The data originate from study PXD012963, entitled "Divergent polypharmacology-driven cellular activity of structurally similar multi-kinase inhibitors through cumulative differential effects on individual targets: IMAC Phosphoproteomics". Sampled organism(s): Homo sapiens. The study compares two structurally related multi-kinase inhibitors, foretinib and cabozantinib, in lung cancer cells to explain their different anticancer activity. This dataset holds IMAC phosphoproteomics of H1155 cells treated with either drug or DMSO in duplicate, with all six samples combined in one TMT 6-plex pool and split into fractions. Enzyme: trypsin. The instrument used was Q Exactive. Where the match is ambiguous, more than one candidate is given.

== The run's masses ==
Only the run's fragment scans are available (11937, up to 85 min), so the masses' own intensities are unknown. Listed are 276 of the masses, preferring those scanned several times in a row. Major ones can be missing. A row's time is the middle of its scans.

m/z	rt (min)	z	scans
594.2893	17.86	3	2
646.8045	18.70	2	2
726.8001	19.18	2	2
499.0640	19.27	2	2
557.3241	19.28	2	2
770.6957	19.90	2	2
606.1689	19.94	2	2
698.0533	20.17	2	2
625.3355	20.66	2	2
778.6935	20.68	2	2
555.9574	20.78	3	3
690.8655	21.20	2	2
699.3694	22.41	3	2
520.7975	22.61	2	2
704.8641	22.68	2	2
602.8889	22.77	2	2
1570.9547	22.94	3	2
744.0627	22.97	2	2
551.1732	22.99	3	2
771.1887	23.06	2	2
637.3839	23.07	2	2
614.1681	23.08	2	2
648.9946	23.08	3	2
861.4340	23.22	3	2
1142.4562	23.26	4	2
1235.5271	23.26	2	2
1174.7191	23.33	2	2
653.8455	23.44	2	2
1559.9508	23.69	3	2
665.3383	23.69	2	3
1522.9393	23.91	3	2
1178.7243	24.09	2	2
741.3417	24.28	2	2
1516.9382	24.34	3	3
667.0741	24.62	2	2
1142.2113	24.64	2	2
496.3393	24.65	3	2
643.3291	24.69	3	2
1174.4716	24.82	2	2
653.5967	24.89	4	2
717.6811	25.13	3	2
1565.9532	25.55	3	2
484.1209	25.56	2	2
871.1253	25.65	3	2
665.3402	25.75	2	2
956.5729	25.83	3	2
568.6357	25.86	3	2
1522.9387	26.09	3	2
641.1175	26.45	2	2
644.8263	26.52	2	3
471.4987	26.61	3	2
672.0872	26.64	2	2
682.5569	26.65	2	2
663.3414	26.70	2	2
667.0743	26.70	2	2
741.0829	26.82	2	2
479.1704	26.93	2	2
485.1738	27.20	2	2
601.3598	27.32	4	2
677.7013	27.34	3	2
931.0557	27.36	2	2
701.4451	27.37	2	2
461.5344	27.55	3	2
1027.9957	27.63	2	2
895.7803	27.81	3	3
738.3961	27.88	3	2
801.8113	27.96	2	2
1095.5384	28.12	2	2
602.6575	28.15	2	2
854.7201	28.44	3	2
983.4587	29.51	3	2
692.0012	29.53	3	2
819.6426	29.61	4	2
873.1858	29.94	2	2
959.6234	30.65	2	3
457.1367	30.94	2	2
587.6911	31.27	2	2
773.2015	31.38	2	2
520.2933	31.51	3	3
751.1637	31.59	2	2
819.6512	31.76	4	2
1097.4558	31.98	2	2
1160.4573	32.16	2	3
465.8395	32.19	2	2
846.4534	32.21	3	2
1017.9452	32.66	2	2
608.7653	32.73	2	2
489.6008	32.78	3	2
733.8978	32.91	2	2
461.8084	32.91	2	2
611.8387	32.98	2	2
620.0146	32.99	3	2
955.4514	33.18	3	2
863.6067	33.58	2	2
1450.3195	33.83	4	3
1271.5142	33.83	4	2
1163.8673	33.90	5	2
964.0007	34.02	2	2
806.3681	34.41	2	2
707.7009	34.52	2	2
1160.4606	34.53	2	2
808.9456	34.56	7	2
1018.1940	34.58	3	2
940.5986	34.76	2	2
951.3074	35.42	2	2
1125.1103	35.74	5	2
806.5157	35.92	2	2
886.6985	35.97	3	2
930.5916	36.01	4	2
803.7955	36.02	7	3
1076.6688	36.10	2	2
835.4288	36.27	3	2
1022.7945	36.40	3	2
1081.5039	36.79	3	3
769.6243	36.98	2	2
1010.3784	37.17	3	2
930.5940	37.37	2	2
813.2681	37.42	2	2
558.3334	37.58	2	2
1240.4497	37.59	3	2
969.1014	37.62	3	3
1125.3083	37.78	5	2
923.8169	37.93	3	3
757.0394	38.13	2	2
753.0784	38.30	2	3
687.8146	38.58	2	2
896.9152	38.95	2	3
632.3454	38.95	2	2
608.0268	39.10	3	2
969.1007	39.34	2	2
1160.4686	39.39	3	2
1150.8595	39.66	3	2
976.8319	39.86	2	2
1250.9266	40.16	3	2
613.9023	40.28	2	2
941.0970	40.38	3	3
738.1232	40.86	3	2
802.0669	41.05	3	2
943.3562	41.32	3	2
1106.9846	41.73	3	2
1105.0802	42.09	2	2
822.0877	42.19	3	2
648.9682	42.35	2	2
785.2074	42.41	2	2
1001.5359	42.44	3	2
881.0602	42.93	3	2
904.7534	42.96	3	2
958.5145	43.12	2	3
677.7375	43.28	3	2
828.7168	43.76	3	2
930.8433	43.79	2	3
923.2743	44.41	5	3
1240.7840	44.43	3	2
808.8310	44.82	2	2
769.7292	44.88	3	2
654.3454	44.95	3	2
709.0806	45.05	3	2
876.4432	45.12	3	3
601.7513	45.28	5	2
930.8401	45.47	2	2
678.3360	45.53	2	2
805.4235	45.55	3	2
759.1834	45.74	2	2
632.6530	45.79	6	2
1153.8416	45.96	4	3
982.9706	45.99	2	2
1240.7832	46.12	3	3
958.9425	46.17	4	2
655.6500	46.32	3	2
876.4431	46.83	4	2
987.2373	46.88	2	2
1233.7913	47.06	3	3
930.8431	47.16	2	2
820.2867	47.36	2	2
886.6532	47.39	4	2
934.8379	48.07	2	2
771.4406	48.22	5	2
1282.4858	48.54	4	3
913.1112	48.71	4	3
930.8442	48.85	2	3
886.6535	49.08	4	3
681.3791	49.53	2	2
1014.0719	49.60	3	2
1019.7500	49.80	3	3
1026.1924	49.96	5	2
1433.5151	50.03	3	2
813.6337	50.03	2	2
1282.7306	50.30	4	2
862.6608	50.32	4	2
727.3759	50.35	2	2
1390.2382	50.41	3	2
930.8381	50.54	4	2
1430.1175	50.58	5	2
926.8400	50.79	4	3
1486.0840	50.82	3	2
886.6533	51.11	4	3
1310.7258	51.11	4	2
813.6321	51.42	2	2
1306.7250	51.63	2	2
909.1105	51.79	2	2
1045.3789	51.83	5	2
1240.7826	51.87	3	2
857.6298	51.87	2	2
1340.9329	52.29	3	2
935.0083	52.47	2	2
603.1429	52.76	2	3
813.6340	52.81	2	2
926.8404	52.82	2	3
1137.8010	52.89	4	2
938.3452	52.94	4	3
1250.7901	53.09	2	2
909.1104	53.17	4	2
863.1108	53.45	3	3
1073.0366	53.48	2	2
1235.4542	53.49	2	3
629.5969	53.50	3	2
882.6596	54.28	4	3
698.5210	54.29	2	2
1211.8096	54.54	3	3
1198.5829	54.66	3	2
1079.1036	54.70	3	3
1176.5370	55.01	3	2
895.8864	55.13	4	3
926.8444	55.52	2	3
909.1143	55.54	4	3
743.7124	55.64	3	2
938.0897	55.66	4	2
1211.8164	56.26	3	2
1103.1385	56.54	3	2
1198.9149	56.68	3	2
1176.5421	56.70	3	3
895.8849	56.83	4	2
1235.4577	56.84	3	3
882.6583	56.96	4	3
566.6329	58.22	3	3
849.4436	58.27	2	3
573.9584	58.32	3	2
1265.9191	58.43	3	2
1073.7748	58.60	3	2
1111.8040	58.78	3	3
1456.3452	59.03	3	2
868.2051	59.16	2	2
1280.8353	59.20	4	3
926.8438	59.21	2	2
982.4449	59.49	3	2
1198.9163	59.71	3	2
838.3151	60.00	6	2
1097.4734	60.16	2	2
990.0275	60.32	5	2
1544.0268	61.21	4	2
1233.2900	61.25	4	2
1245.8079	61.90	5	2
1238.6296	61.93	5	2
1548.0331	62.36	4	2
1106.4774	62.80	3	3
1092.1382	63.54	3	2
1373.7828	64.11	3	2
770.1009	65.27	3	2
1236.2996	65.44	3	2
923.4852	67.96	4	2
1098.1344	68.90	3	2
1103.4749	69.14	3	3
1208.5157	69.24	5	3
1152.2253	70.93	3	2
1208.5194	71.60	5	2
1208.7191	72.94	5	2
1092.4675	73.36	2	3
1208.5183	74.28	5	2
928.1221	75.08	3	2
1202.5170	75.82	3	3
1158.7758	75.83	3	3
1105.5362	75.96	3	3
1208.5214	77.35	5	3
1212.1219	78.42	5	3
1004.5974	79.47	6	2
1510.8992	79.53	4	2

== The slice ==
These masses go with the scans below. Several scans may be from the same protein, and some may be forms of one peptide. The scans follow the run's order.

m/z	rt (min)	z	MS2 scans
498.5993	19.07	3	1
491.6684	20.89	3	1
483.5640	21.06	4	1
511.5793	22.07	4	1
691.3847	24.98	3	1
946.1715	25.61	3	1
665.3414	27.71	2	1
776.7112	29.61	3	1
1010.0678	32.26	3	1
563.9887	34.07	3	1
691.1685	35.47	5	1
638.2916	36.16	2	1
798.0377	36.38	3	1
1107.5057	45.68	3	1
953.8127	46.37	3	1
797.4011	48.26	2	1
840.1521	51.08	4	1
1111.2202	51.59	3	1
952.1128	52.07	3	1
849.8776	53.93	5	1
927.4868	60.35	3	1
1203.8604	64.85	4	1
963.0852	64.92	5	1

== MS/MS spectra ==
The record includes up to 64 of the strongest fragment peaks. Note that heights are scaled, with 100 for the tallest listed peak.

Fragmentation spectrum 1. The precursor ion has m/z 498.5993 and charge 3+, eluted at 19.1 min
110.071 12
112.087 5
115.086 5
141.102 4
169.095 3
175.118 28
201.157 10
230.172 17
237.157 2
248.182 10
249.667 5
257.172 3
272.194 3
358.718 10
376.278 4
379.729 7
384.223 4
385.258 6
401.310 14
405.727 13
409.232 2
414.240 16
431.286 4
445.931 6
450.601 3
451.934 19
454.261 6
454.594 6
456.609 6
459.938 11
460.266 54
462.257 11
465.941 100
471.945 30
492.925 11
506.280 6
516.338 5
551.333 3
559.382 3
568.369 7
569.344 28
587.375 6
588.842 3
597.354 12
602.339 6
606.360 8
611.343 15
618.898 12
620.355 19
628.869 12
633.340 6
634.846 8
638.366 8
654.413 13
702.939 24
Likeliest peptide: [TMT6plex]-SRERS[Phospho]PSPLR
Confidence in the match: 98%
Protein: Calcium-regulated heat-stable protein 1 (CARHSP1, Q9Y2V2)
Assigned peaks: 175.118: y1; 385.258: y3; 569.344: y5; 237.157: b2²⁺; 379.729: b4²⁺; 551.333: y5-H2O; 638.366: y6-H3PO4; 462.257: y8-H3PO4²⁺; 414.240: b5-H3PO4²⁺; 506.280: b7-H3PO4²⁺; 465.941: precursor-H3PO4³⁺; 492.925: precursor-NH3³⁺; 112.087: immonium R-NH3; 230.172: tag ion

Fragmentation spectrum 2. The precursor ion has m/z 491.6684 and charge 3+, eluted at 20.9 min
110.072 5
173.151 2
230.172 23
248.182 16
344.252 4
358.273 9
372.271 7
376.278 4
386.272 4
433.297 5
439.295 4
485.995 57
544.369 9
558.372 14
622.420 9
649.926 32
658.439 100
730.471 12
Likeliest peptide: [TMT6plex]-RK[TMT6plex]PSLGK[TMT6plex]
Confidence in the match: 95%
Protein: Condensin complex subunit 1 (NCAPD2, Q15021)
Assigned peaks: 376.278: y1; 433.297: y2; 730.471: y5; 544.369: y6²⁺; 386.272: b1; 372.271: b2²⁺; 485.995: precursor-NH3³⁺; 230.172: tag ion

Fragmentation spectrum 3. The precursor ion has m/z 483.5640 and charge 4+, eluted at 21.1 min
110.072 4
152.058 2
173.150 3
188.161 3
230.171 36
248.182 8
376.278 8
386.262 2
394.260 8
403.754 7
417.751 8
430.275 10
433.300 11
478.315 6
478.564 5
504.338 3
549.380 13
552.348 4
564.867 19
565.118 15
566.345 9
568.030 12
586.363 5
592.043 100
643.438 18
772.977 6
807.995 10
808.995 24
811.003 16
Likeliest peptide: [TMT6plex]-SC[Carbamidomethyl]K[TMT6plex]PK[TMT6plex]PIGK[TMT6plex]
Confidence in the match: 98%
Protein: C-1-tetrahydrofolate synthase, cytoplasmic (MTHFD1, P11586)
Assigned peaks: 376.278: y1; 433.300: y2; 643.438: y4; 549.380: y6²⁺; 417.751: b3²⁺; 430.275: b5³⁺; 230.171: tag ion

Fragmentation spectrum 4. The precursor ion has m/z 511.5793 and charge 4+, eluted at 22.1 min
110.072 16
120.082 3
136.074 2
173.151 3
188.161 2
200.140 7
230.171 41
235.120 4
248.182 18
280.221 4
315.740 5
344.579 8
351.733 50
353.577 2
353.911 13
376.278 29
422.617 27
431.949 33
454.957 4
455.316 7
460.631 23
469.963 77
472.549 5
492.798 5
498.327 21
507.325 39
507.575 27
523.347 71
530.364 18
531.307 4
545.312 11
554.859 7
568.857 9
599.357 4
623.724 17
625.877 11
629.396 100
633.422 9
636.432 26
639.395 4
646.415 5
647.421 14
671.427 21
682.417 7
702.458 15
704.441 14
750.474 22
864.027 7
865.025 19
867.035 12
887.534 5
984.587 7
Likeliest peptide: [TMT6plex]-K[TMT6plex]DK[TMT6plex]PHNIFK[TMT6plex]
Confidence in the match: 99%
Protein: DnaJ homolog subfamily B member 1 (DNAJB1, P25685)
Assigned peaks: 376.278: y1; 523.347: y2; 636.432: y3; 750.474: y4; 887.534: y5; 984.587: y6; 492.798: y6²⁺; 671.427: y7²⁺; 702.458: b2; 351.733: b2²⁺; 530.364: b3²⁺; 353.911: b3³⁺; 647.421: b5²⁺; 431.949: b5³⁺; 704.441: b6²⁺; 469.963: b6³⁺; 507.325: precursor-NH3⁴⁺; 235.120: internal PH; 110.072: immonium H; 120.082: immonium F; 230.171: tag ion; 507.575: precursor-NH3⁴⁺+i

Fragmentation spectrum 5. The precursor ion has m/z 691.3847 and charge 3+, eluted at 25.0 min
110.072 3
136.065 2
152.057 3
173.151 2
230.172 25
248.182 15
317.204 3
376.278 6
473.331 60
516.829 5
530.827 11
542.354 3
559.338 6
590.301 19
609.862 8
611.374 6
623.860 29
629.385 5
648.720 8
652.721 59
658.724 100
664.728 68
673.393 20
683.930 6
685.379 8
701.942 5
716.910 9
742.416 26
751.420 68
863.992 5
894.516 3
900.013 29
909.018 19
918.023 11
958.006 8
Likeliest peptide: [TMT6plex]-SSADK[TMT6plex]IGEVSS[Phospho]PK[TMT6plex]
Confidence in the match: 98%
Protein: Replication factor C subunit 1 (RFC1, P35251)
Assigned peaks: 376.278: y1; 473.331: y2; 317.204: b1; 590.301: b4; 530.827: b6²⁺; 559.338: b7²⁺; 623.860: b8²⁺; 673.393: b9²⁺; 716.910: b10²⁺; 542.354: y3-H3PO4; 629.385: y4-H3PO4; 751.420: b11-H3PO4²⁺; 658.724: precursor-H3PO4³⁺; 685.379: precursor-H2O³⁺; 230.172: tag ion

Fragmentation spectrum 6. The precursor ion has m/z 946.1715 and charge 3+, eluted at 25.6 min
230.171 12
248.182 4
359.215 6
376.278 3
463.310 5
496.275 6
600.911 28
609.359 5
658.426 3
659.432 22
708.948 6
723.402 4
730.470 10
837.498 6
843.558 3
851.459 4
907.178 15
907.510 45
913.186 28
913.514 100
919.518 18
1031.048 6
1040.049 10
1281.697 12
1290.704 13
Likeliest peptide: [TMT6plex]-EHLNQGSS[Phospho]QETDK[TMT6plex]LAPVSK[TMT6plex] selected as M+1
Confidence in the match: 55%
Other possibilities: [TMT6plex]-EHLNQGS[Phospho]SQETDK[TMT6plex]LAPVSK[TMT6plex] selected as M+1 (confidence 40%)
Too few site-determining ions to place the modification firmly.
Protein: Secretogranin-2 (SCG2, P13521)
Assigned peaks for the first candidate: 376.278: y1; 463.310: y2; 659.432: y4; 730.470: y5; 843.558: y6; 600.911: y7²⁺; 658.426: y8²⁺; 708.948: y9²⁺; 837.498: y11²⁺; 359.215: b1; 496.275: b2; 609.359: b3; 723.402: b4; 851.459: b5; 1040.049: b15-H3PO4²⁺; 913.186: precursor-H3PO4³⁺; 230.171: tag ion; 913.514: precursor-H3PO4³⁺+i

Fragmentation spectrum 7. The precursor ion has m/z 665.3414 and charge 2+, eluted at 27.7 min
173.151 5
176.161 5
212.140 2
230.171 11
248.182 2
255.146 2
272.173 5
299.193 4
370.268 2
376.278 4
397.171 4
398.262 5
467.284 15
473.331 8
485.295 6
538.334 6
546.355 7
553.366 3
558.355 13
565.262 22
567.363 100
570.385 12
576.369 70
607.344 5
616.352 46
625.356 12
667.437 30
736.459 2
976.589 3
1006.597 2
Likeliest peptide: [TMT6plex]-S[Phospho]VS[Phospho]PPPK[TMT6plex]
Confidence in the match: 99%
Protein: Serine/arginine-rich splicing factor 6 (SRSF6, Q13247)
Assigned peaks: 376.278: y1; 473.331: y2; 570.385: y3; 667.437: y4; 397.171: b1; 736.459: y5-H3PO4; 398.262: b2-H3PO4; 565.262: b3-H3PO4; 616.352: precursor-H3PO4²⁺; 230.171: tag ion

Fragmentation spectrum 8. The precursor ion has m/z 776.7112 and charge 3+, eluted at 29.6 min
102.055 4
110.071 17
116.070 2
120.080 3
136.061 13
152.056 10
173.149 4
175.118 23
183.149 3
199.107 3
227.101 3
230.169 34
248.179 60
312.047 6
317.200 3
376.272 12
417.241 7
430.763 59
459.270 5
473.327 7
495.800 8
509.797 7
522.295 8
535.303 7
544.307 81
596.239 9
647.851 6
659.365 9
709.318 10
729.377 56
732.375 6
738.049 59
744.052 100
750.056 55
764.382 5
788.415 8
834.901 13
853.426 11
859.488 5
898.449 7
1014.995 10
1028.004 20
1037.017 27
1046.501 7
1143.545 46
Likeliest peptide: [TMT6plex]-SAK[TMT6plex]DGTS[Phospho]PEEEIEIER
Confidence in the match: 98%
Protein: ESF1 homolog (ESF1, Q9H501)
Assigned peaks: 175.118: y1; 417.241: y3; 659.365: y5; 788.415: y6; 1046.501: y8; 1143.545: y9; 317.200: b1; 430.763: b4²⁺; 459.270: b5²⁺; 509.797: b6²⁺; 544.307: b7-H3PO4²⁺; 744.052: precursor-H3PO4³⁺; 199.107: internal PE-CO; 227.101: internal PE; 102.055: immonium E; 230.169: tag ion

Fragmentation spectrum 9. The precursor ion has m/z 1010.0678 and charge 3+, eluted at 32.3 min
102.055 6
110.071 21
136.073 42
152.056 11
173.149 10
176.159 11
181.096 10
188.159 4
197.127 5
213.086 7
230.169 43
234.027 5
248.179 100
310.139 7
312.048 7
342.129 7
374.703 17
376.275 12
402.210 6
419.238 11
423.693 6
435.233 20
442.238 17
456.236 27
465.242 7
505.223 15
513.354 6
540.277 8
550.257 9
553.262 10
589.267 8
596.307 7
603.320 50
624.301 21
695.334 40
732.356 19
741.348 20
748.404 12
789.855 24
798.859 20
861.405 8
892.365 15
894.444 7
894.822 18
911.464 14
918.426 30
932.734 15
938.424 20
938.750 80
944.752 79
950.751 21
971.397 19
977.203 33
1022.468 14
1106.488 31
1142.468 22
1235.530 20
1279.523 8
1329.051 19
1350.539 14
Likeliest peptide: [TMT6plex]-S[Phospho]RHS[Phospho]SYPAGTEDDEGMGEEPSPFR selected as M+1
Confidence in the match: 40%
Other possibilities: [TMT6plex]-S[Phospho]RHSS[Phospho]YPAGTEDDEGMGEEPSPFR selected as M+1 (confidence 35%); [TMT6plex]-SRHS[Phospho]S[Phospho]YPAGTEDDEGMGEEPSPFR selected as M+1 (confidence 20%)
Too few site-determining ions to place the modification firmly.
Protein: Bcl2-associated agonist of cell death (BAD, Q92934)
Assigned peaks for the first candidate: 419.238: y3; 603.320: y5; 732.356: y6; 861.405: y7; 918.426: y8; 1106.488: y10; 1235.530: y11; 1350.539: y12; 553.262: b2; 402.210: y3-NH3; 423.693: b5-H3PO4²⁺; 505.223: b6-H3PO4²⁺; 589.267: b8-H3PO4²⁺; 102.055: immonium E; 110.071: immonium H; 136.073: immonium Y; 230.169: tag ion

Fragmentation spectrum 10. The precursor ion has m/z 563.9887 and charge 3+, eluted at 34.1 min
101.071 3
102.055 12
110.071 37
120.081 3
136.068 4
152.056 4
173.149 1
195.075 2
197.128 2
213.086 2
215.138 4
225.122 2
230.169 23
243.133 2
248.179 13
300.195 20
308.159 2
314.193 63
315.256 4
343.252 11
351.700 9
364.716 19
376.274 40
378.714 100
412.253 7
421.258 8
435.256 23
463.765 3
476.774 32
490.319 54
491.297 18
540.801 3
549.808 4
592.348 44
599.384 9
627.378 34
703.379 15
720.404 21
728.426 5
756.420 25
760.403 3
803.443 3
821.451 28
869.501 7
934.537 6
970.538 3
Likeliest peptide: [TMT6plex]-IFHELTQTDK[TMT6plex]
Confidence in the match: 99%
Protein: C-1-tetrahydrofolate synthase, cytoplasmic (MTHFD1, P11586)
Assigned peaks: 376.274: y1; 491.297: y2; 592.348: y3; 720.404: y4; 821.451: y5; 934.537: y6; 343.252: b1; 490.319: b2; 627.378: b3; 314.193: b3²⁺; 756.420: b4; 378.714: b4²⁺; 869.501: b5; 435.256: b5²⁺; 549.808: b7²⁺; 703.379: y4-NH3; 351.700: y4-H2O²⁺; 803.443: y5-H2O; 476.774: b6-H2O²⁺; 540.801: b7-H2O²⁺; 315.256: a1; 599.384: a3; 728.426: a4; 197.128: internal LT-H2O; 215.138: internal LT; 225.122: internal EL-H2O; 243.133: internal EL; 101.071: immonium Q; 102.055: immonium E; 110.071: immonium H; 120.081: immonium F; 230.169: tag ion

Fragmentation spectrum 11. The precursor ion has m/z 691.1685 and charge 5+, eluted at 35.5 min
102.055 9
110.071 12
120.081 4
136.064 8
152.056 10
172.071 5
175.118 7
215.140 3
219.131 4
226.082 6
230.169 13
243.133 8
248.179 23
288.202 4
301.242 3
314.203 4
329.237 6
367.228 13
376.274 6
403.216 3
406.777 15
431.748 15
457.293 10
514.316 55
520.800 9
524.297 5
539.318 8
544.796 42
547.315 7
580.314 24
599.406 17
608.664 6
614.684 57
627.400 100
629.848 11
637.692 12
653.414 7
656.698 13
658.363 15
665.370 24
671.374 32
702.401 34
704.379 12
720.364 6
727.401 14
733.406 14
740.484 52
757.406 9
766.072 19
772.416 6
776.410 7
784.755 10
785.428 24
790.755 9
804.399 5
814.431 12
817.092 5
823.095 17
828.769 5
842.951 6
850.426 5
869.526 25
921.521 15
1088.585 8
Likeliest peptide: [TMT6plex]-VQGLLENGDSVTS[Phospho]PEK[TMT6plex]VAPEEGSGK[TMT6plex]R selected as M+1
Confidence in the match: 60%
Other possibilities: [TMT6plex]-VQGLLENGDS[Phospho]VTSPEK[TMT6plex]VAPEEGSGK[TMT6plex]R selected as M+1 (confidence 30%); [TMT6plex]-VQGLLENGDSVT[Phospho]SPEK[TMT6plex]VAPEEGSGK[TMT6plex]R selected as M+1 (confidence 10%)
Too few site-determining ions to place the modification firmly.
Protein: Lysine-specific demethylase 5C (KDM5C, P41229)
Assigned peaks for the first candidate: 175.118: y1; 367.228: y5²⁺; 431.748: y6²⁺; 1088.585: y8; 544.796: y8²⁺; 580.314: y9²⁺; 629.848: y10²⁺; 539.318: y11³⁺; 921.521: y13²⁺; 614.684: y13³⁺; 766.072: y17³⁺; 329.237: b1; 457.293: b2; 514.316: b3; 627.400: b4; 740.484: b5; 869.526: b6; 301.242: a1; 599.406: a4; 671.374: precursor-H3PO4⁵⁺; 172.071: internal NG; 215.140: internal LE-CO; 243.133: internal LE; 102.055: immonium E; 230.169: tag ion

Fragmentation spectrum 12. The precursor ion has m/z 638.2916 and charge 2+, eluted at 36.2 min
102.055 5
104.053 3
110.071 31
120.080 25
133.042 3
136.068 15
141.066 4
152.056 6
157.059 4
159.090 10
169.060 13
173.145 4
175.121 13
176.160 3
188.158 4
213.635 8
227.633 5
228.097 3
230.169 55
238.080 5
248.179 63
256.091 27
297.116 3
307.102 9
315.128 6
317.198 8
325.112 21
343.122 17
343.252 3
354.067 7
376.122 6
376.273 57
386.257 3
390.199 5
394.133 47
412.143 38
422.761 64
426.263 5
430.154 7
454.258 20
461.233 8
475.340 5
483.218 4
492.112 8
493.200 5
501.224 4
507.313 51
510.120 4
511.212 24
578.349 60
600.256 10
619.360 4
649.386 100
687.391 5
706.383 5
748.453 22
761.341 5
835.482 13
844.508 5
Likeliest peptide: [Acetyl]-SGS[Phospho]SSVAAMK[TMT6plex]
Confidence in the match: 50%
Other possibilities: [Acetyl]-S[Phospho]GSSSVAAMK[TMT6plex] (confidence 45%)
Too few site-determining ions to place the modification firmly.
Protein: Guanine nucleotide-binding protein G(I)/G(S)/G(O) subunit gamma-5 (GNG5, P63218)
Assigned peaks for the first candidate: 376.273: y1; 507.313: y2; 578.349: y3; 649.386: y4; 748.453: y5; 835.482: y6; 354.067: b3; 169.060: b2-H2O; 256.091: b3-H3PO4; 343.122: b4-H3PO4; 430.154: b5-H3PO4; 510.120: b5-H2O; 600.256: b7-H3PO4; 102.055: a1; 104.053: immonium M; 230.169: tag ion

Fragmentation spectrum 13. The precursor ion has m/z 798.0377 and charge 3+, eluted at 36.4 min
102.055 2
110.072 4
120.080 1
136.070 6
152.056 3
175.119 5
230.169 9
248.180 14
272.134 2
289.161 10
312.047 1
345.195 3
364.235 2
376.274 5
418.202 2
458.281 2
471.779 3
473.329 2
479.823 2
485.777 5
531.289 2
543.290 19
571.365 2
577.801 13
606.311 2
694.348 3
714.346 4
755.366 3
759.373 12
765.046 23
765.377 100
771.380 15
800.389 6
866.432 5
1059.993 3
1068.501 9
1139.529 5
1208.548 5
Likeliest peptide: [TMT6plex]-DILRNEDS[Phospho]GSETAYLENR selected as M+1
Confidence in the match: 99%
Protein: Coiled-coil domain-containing protein 14 (CCDC14, Q49A88)
Assigned peaks: 175.119: y1; 289.161: y2; 418.202: y3; 531.289: y4; 694.348: y5; 866.432: y7; 1139.529: y10; 345.195: b1; 458.281: b2; 571.365: b3; 364.235: b4²⁺; 485.777: b6²⁺; 543.290: b7²⁺; 272.134: y2-NH3; 1208.548: y11-H3PO4; 577.801: b8-H3PO4²⁺; 606.311: b9-H3PO4²⁺; 714.346: b11-H3PO4²⁺; 800.389: b13-H3PO4²⁺; 765.046: precursor-H3PO4³⁺; 102.055: immonium E; 230.169: tag ion; 765.377: precursor-H3PO4³⁺+i

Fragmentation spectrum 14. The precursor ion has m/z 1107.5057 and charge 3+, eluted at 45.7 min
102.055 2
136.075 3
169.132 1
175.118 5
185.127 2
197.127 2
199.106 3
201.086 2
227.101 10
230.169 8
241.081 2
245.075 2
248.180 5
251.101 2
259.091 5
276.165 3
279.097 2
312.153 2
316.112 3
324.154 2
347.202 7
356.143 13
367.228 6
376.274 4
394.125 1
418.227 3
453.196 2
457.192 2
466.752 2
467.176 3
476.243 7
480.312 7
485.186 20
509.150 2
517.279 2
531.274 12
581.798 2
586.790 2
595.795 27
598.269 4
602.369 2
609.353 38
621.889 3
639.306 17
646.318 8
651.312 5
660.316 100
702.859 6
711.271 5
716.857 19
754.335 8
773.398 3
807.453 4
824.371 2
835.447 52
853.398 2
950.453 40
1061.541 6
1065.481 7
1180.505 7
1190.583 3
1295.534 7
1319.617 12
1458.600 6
Likeliest peptide: [TMT6plex]-PTFEIDEEEEEEDENELFPREYFR
Confidence in the match: 60%
Protein: Histone acetyltransferase KAT6A (KAT6A, Q92794), if the peptide is right
Assigned peaks: 175.118: y1; 1061.541: b7; 1190.583: b8; 1319.617: b9; 102.055: immonium E; 136.075: immonium Y; 230.169: tag ion

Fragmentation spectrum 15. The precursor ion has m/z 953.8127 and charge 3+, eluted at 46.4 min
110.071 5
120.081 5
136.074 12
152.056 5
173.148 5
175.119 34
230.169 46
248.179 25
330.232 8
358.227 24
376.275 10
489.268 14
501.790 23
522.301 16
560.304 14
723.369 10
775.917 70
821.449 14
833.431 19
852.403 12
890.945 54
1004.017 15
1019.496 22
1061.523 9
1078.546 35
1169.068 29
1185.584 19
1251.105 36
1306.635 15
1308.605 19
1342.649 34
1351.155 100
Likeliest peptide: [TMT6plex]-QMAYENLNDK[TMT6plex]DQELGEYLAR selected as M+1
Confidence in the match: 99%
Protein: Secretogranin-2 (SCG2, P13521)
Assigned peaks: 175.119: y1; 522.301: y4; 821.449: y7; 1078.546: y9; 775.917: y11²⁺; 1004.017: y15²⁺; 1185.584: y18²⁺; 1251.105: y19²⁺; 358.227: b1; 489.268: b2; 560.304: b3; 723.369: b4; 852.403: b5; 1308.605: b9; 833.431: b10²⁺; 890.945: b11²⁺; 1019.496: b13²⁺; 1169.068: b16²⁺; 1342.649: b19²⁺; 1061.523: b7-H2O; 330.232: a1; 136.074: immonium Y; 230.169: tag ion

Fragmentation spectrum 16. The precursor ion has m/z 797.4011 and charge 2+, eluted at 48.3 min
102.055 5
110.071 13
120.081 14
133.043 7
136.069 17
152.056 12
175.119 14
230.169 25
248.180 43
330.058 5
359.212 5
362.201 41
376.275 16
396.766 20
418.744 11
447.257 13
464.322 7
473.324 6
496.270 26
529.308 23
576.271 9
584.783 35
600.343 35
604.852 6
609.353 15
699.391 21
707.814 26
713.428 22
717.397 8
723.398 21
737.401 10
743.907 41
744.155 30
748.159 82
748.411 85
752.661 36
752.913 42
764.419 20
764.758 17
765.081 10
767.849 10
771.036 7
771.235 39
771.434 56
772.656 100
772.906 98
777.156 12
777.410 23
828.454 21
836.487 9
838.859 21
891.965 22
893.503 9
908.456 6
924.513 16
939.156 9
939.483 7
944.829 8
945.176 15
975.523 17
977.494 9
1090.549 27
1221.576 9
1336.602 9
Likeliest peptide: no confident match

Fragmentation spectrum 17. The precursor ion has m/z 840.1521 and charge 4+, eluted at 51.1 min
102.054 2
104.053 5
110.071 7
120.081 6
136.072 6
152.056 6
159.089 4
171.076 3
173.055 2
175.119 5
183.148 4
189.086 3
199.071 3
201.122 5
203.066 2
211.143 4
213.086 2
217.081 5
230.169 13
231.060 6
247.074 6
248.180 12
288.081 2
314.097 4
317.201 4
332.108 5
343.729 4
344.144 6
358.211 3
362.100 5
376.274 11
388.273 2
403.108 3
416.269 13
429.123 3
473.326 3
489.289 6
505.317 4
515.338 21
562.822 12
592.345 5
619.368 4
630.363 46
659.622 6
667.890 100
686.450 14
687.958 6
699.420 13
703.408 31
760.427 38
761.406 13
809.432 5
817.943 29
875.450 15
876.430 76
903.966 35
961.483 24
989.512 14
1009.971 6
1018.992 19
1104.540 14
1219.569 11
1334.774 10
Likeliest peptide: [TMT6plex]-SVVDMDLDDTDDGDDNAPLFYQPGK[TMT6plex]R selected as M+1
Confidence in the match: 99%
Protein: E3 ubiquitin-protein ligase UBR5 (UBR5, O95071)
Assigned peaks: 175.119: y1; 686.450: y4; 343.729: y4²⁺; 489.289: y6²⁺; 562.822: y7²⁺; 619.368: y8²⁺; 1334.774: y9; 667.890: y9²⁺; 703.408: y10²⁺; 760.427: y11²⁺; 817.943: y12²⁺; 875.450: y13²⁺; 903.966: y14²⁺; 961.483: y15²⁺; 1018.992: y16²⁺; 317.201: b1; 416.269: b2; 515.338: b3; 630.363: b4; 761.406: b5; 876.430: b6; 989.512: b7; 1104.540: b8; 1219.569: b9; 809.432: y12-NH3²⁺; 388.273: a2; 173.055: internal DG; 183.148: internal PL-CO; 189.086: internal DT-CO; 199.071: internal DT-H2O; 203.066: internal DD-CO; 211.143: internal PL; 217.081: internal DT; 231.060: internal DD; 247.074: internal DM; 288.081: internal DDG; 314.097: internal DDT-H2O; 332.108: internal DDT; 344.144: internal DLD; 358.211: internal PLF; 362.100: internal DMD; 403.108: internal DDGD; 104.053: immonium M; 120.081: immonium F; 230.169: tag ion

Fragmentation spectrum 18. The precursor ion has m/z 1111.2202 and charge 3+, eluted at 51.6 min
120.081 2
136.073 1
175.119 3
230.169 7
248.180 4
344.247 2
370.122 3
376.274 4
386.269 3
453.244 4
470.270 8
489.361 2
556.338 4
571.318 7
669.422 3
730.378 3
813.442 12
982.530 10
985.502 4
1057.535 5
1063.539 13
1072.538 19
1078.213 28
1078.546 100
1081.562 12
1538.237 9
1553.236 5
Likeliest peptide: [TMT6plex]-RTS[Phospho]LSAEDAEVTK[TMT6plex]AFEEDIETPPTR selected as M+1
Confidence in the match: 60%
Other possibilities: [TMT6plex]-RT[Phospho]SLSAEDAEVTK[TMT6plex]AFEEDIETPPTR selected as M+1 (confidence 20%); [TMT6plex]-RTSLS[Phospho]AEDAEVTK[TMT6plex]AFEEDIETPPTR selected as M+1 (confidence 10%)
Too few site-determining ions to place the modification firmly.
Protein: Chromodomain-helicase-DNA-binding protein 7 (CHD7, Q9P2D1)
Assigned peaks for the first candidate: 175.119: y1; 470.270: y4; 571.318: y5; 813.442: y7; 1081.562: y17²⁺; 386.269: b1; 453.244: y4-NH3; 556.338: b3-H3PO4; 669.422: b4-H3PO4; 1078.213: precursor-H3PO4³⁺; 120.081: immonium F; 230.169: tag ion; 1078.546: precursor-H3PO4³⁺+i

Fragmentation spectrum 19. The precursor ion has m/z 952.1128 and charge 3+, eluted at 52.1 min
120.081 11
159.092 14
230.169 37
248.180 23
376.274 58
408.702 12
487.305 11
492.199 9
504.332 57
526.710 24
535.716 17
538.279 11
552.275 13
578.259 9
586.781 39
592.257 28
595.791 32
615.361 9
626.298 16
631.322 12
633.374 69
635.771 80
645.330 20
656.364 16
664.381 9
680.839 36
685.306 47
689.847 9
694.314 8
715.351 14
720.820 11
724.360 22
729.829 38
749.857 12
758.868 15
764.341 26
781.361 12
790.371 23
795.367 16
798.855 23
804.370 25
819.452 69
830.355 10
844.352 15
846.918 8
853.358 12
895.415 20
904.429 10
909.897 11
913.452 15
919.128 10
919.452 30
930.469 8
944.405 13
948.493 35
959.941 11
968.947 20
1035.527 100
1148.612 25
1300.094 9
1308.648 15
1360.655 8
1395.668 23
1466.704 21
Likeliest peptide: [TMT6plex]-RSNS[Phospho]C[Carbamidomethyl]SSISVASC[Carbamidomethyl]ISEWEQK[TMT6plex] selected as M+1
Confidence in the match: 45%
Other possibilities: [TMT6plex]-RS[Phospho]NSC[Carbamidomethyl]SSISVASC[Carbamidomethyl]ISEWEQK[TMT6plex] selected as M+1 (confidence 30%); [TMT6plex]-RSNSC[Carbamidomethyl]SS[Phospho]ISVASC[Carbamidomethyl]ISEWEQK[TMT6plex] selected as M+1 (confidence 10%); [TMT6plex]-RSNSC[Carbamidomethyl]S[Phospho]SISVASC[Carbamidomethyl]ISEWEQK[TMT6plex] selected as M+1 (confidence 5%)
Too few site-determining ions to place the modification firmly.
Protein: Kinesin-like protein KIF23 (KIF23, Q02241)
Assigned peaks for the first candidate: 376.274: y1; 504.332: y2; 633.374: y3; 819.452: y4; 948.493: y5; 1035.527: y6; 1148.612: y7; 1308.648: y8; 1395.668: y9; 1466.704: y10; 694.314: b10²⁺; 729.829: b11²⁺; 853.358: b13²⁺; 909.897: b14²⁺; 487.305: y2-NH3; 615.361: y3-H2O; 656.364: b4-H3PO4; 408.702: b5-H3PO4²⁺; 492.199: b6-H2O²⁺; 535.716: b7-H2O²⁺; 552.275: b8-H3PO4²⁺; 592.257: b8-H2O²⁺; 595.791: b9-H3PO4²⁺; 635.771: b9-H2O²⁺; 645.330: b10-H3PO4²⁺; 685.306: b10-H2O²⁺; 680.839: b11-H3PO4²⁺; 720.820: b11-H2O²⁺; 724.360: b12-H3PO4²⁺; 764.341: b12-H2O²⁺; 804.370: b13-H3PO4²⁺; 844.352: b13-H2O²⁺; 904.429: b15-H3PO4²⁺; 944.405: b15-H2O²⁺; 968.947: b16-H3PO4²⁺; 919.128: precursor-H3PO4³⁺; 159.092: immonium W; 230.169: tag ion

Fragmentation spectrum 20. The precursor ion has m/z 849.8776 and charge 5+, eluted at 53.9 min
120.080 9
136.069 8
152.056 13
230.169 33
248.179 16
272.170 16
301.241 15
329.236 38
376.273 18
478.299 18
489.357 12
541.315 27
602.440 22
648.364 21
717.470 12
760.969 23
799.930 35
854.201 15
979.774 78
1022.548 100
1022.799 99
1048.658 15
Likeliest peptide: [TMT6plex]-VPDGK[TMT6plex]PENEFAFNAEFK[TMT6plex]DK[TMT6plex]DFAIDIIK[TMT6plex] selected as M+2
Confidence in the match: 65%
Other possibilities: [TMT6plex]-VPDGK[TMT6plex]PENEFAFN[Deamidated]AEFK[TMT6plex]DK[TMT6plex]DFAIDIIK[TMT6plex] selected as M+1 (confidence 20%); [TMT6plex]-VPDGK[TMT6plex]PEN[Deamidated]EFAFNAEFK[TMT6plex]DK[TMT6plex]DFAIDIIK[TMT6plex] selected as M+1 (confidence 5%)
The 1 Da shift has two readings: isotope or deamidation.
Protein: Inorganic pyrophosphatase (PPA1, Q15181)
Assigned peaks for the first candidate: 376.273: y1; 489.357: y2; 602.440: y3; 717.470: y4; 1048.658: y7; 760.969: y9²⁺; 329.236: b1; 541.315: b3; 478.299: b5²⁺; 648.364: b8²⁺; 301.241: a1; 120.080: immonium F; 230.169: tag ion

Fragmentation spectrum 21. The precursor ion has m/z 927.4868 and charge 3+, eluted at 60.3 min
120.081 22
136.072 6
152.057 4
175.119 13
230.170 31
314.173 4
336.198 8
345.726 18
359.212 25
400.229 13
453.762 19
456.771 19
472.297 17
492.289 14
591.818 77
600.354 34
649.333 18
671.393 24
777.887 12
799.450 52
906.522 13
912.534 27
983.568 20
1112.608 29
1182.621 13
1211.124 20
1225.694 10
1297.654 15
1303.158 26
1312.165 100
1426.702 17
Likeliest peptide: [TMT6plex]-ELQAQIAELQEDFESEK[TMT6plex]ASR selected as M+1
Confidence in the match: 98%
Protein: Myosin-10 (MYH10, P35580)
Assigned peaks: 175.119: y1; 345.726: y4²⁺; 906.522: y6; 453.762: y6²⁺; 1182.621: y8; 591.818: y8²⁺; 1297.654: y9; 649.333: y9²⁺; 1426.702: y10; 777.887: y11²⁺; 1211.124: y19²⁺; 359.212: b1; 472.297: b2; 600.354: b3; 671.393: b4; 799.450: b5; 912.534: b6; 983.568: b7; 1112.608: b8; 1225.694: b9; 1303.158: b19²⁺; 120.081: immonium F; 230.170: tag ion

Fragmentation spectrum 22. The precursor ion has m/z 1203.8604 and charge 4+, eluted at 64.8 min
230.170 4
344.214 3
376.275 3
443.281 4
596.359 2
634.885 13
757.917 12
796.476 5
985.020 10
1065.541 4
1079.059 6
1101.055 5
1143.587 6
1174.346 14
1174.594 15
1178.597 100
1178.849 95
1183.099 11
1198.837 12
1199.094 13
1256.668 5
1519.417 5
Likeliest peptide: [TMT6plex]-NVS[Phospho]TGSAENEEK[TMT6plex]SEVQAIIESTPELDMDK[TMT6plex]DLSGYK[TMT6plex] selected as M+2
Confidence in the match: 35%
Other possibilities: [TMT6plex]-NVSTGS[Phospho]AENEEK[TMT6plex]SEVQAIIESTPELDMDK[TMT6plex]DLSGYK[TMT6plex] selected as M+2 (confidence 20%); [TMT6plex]-NVSTGSAENEEK[TMT6plex]S[Phospho]EVQAIIESTPELDMDK[TMT6plex]DLSGYK[TMT6plex] selected as M+2 (confidence 15%); [TMT6plex]-NVST[Phospho]GSAENEEK[TMT6plex]SEVQAIIESTPELDMDK[TMT6plex]DLSGYK[TMT6plex] selected as M+2 (confidence 10%)
Too few site-determining ions to place the modification firmly.
Protein: C-Jun-amino-terminal kinase-interacting protein 4 (SPAG9, O60271)
Assigned peaks for the first candidate: 376.275: y1; 596.359: y3; 796.476: y5; 634.885: y7²⁺; 757.917: y9²⁺; 985.020: y13²⁺; 1079.059: y15²⁺; 1143.587: y16²⁺; 1256.668: y18²⁺; 344.214: b1; 443.281: b2; 1065.541: b16-H3PO4²⁺; 1101.055: b17-H3PO4²⁺; 1199.094: precursor-NH3⁴⁺; 230.170: tag ion

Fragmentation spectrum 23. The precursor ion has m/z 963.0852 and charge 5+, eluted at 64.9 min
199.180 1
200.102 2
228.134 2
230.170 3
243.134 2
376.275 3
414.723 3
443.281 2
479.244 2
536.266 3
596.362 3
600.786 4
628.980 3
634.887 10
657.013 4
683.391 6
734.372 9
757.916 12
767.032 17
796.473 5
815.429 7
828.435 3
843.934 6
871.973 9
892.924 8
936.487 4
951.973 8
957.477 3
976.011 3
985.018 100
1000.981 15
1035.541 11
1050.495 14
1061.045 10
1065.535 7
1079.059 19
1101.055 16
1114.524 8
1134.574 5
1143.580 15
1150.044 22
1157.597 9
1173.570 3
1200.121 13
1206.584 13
Likeliest peptide: [TMT6plex]-NVS[Phospho]TGSAENEEK[TMT6plex]SEVQAIIESTPELDMDK[TMT6plex]DLSGYK[TMT6plex] selected as M+1
Confidence in the match: 45%
Other possibilities: [TMT6plex]-NVSTGS[Phospho]AENEEK[TMT6plex]SEVQAIIESTPELDMDK[TMT6plex]DLSGYK[TMT6plex] selected as M+1 (confidence 35%); [TMT6plex]-NVST[Phospho]GSAENEEK[TMT6plex]SEVQAIIESTPELDMDK[TMT6plex]DLSGYK[TMT6plex] selected as M+1 (confidence 20%)
Too few site-determining ions to place the modification firmly.
Protein: C-Jun-amino-terminal kinase-interacting protein 4 (SPAG9, O60271)
Assigned peaks for the first candidate: 376.275: y1; 596.362: y3; 683.391: y4; 796.473: y5; 634.887: y7²⁺; 757.916: y9²⁺; 815.429: y10²⁺; 871.973: y11²⁺; 936.487: y12²⁺; 985.018: y13²⁺; 657.013: y13³⁺; 1035.541: y14²⁺; 1079.059: y15²⁺; 1143.580: y16²⁺; 1200.121: y17²⁺; 443.281: b2; 892.924: b12²⁺; 1050.495: b15²⁺; 1114.524: b16²⁺; 1150.044: b17²⁺; 1206.584: b18²⁺; 976.011: y13-H2O²⁺; 1134.574: y16-H2O²⁺; 828.435: b7-H3PO4; 957.477: b8-H3PO4; 843.934: b12-H3PO4²⁺; 951.973: b14-H3PO4²⁺; 1065.535: b16-H3PO4²⁺; 1101.055: b17-H3PO4²⁺; 1157.597: b18-H3PO4²⁺; 200.102: internal QA; 228.134: internal VQ; 243.134: internal IE; 230.170: tag ion

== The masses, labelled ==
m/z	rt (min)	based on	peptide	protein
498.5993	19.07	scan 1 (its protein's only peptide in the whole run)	[TMT6plex]-SRERS[Phospho]PSPLR	CARHSP1 (rests on one peptide)
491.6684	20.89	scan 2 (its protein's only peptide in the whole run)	[TMT6plex]-RK[TMT6plex]PSLGK[TMT6plex]	NCAPD2 (rests on one peptide)
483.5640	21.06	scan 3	[TMT6plex]-SC[Carbamidomethyl]K[TMT6plex]PK[TMT6plex]PIGK[TMT6plex]	MTHFD1
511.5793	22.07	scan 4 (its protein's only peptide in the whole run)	[TMT6plex]-K[TMT6plex]DK[TMT6plex]PHNIFK[TMT6plex]	DNAJB1 (rests on one peptide)
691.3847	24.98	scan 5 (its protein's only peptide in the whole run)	[TMT6plex]-SSADK[TMT6plex]IGEVSS[Phospho]PK[TMT6plex]	RFC1 (rests on one peptide)
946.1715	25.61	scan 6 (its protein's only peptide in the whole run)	[TMT6plex]-EHLNQGSS[Phospho]QETDK[TMT6plex]LAPVSK[TMT6plex] selected as M+1 (site uncertain)	SCG2 (rests on one peptide)
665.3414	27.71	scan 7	[TMT6plex]-S[Phospho]VS[Phospho]PPPK[TMT6plex]	SRSF6
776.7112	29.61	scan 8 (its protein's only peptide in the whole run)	[TMT6plex]-SAK[TMT6plex]DGTS[Phospho]PEEEIEIER	ESF1 (rests on one peptide)
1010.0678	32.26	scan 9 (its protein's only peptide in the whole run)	[TMT6plex]-S[Phospho]RHS[Phospho]SYPAGTEDDEGMGEEPSPFR selected as M+1 (site uncertain)	BAD (rests on one peptide)
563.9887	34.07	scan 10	[TMT6plex]-IFHELTQTDK[TMT6plex]	MTHFD1
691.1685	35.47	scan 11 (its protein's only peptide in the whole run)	[TMT6plex]-VQGLLENGDSVTS[Phospho]PEK[TMT6plex]VAPEEGSGK[TMT6plex]R selected as M+1 (site uncertain)	KDM5C (rests on one peptide)
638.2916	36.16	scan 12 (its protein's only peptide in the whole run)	[Acetyl]-SGS[Phospho]SSVAAMK[TMT6plex] (site uncertain)	GNG5 (rests on one peptide)
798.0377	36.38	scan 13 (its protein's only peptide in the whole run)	[TMT6plex]-DILRNEDS[Phospho]GSETAYLENR selected as M+1	CCDC14 (rests on one peptide)
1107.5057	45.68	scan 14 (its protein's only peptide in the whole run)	[TMT6plex]-PTFEIDEEEEEEDENELFPREYFR (uncertain)	KAT6A, if the peptide is right (rests on one peptide)
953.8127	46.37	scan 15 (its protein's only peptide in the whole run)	[TMT6plex]-QMAYENLNDK[TMT6plex]DQELGEYLAR selected as M+1	SCG2 (rests on one peptide)
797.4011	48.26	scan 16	unassigned	-
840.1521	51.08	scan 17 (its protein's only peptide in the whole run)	[TMT6plex]-SVVDMDLDDTDDGDDNAPLFYQPGK[TMT6plex]R selected as M+1	UBR5 (rests on one peptide)
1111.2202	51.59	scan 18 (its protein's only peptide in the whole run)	[TMT6plex]-RTS[Phospho]LSAEDAEVTK[TMT6plex]AFEEDIETPPTR selected as M+1 (site uncertain)	CHD7 (rests on one peptide)
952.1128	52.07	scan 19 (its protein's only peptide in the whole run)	[TMT6plex]-RSNS[Phospho]C[Carbamidomethyl]SSISVASC[Carbamidomethyl]ISEWEQK[TMT6plex] selected as M+1 (site uncertain)	KIF23 (rests on one peptide)
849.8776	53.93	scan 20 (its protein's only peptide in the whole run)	[TMT6plex]-VPDGK[TMT6plex]PENEFAFNAEFK[TMT6plex]DK[TMT6plex]DFAIDIIK[TMT6plex] selected as M+2 (uncertain)	PPA1 (rests on one peptide)
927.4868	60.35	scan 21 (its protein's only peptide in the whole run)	[TMT6plex]-ELQAQIAELQEDFESEK[TMT6plex]ASR selected as M+1	MYH10 (rests on one peptide)
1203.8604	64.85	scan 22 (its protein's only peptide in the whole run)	[TMT6plex]-NVS[Phospho]TGSAENEEK[TMT6plex]SEVQAIIESTPELDMDK[TMT6plex]DLSGYK[TMT6plex] selected as M+2 (site uncertain)	SPAG9 (rests on one peptide)
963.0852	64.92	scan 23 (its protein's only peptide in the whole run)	[TMT6plex]-NVS[Phospho]TGSAENEEK[TMT6plex]SEVQAIIESTPELDMDK[TMT6plex]DLSGYK[TMT6plex] selected as M+1 (site uncertain)	SPAG9 (rests on one peptide)

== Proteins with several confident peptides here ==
- Scans 3 and 10: 2 peptides of C-1-tetrahydrofolate synthase, cytoplasmic (MTHFD1, P11586). These scans cover residues 325-333 and 464-473 of its 935 residues.
- Scans 6 and 15: 2 peptides of Secretogranin-2 (SCG2, P13521). These scans cover residues 491-510 and 549-567 of its 617 residues.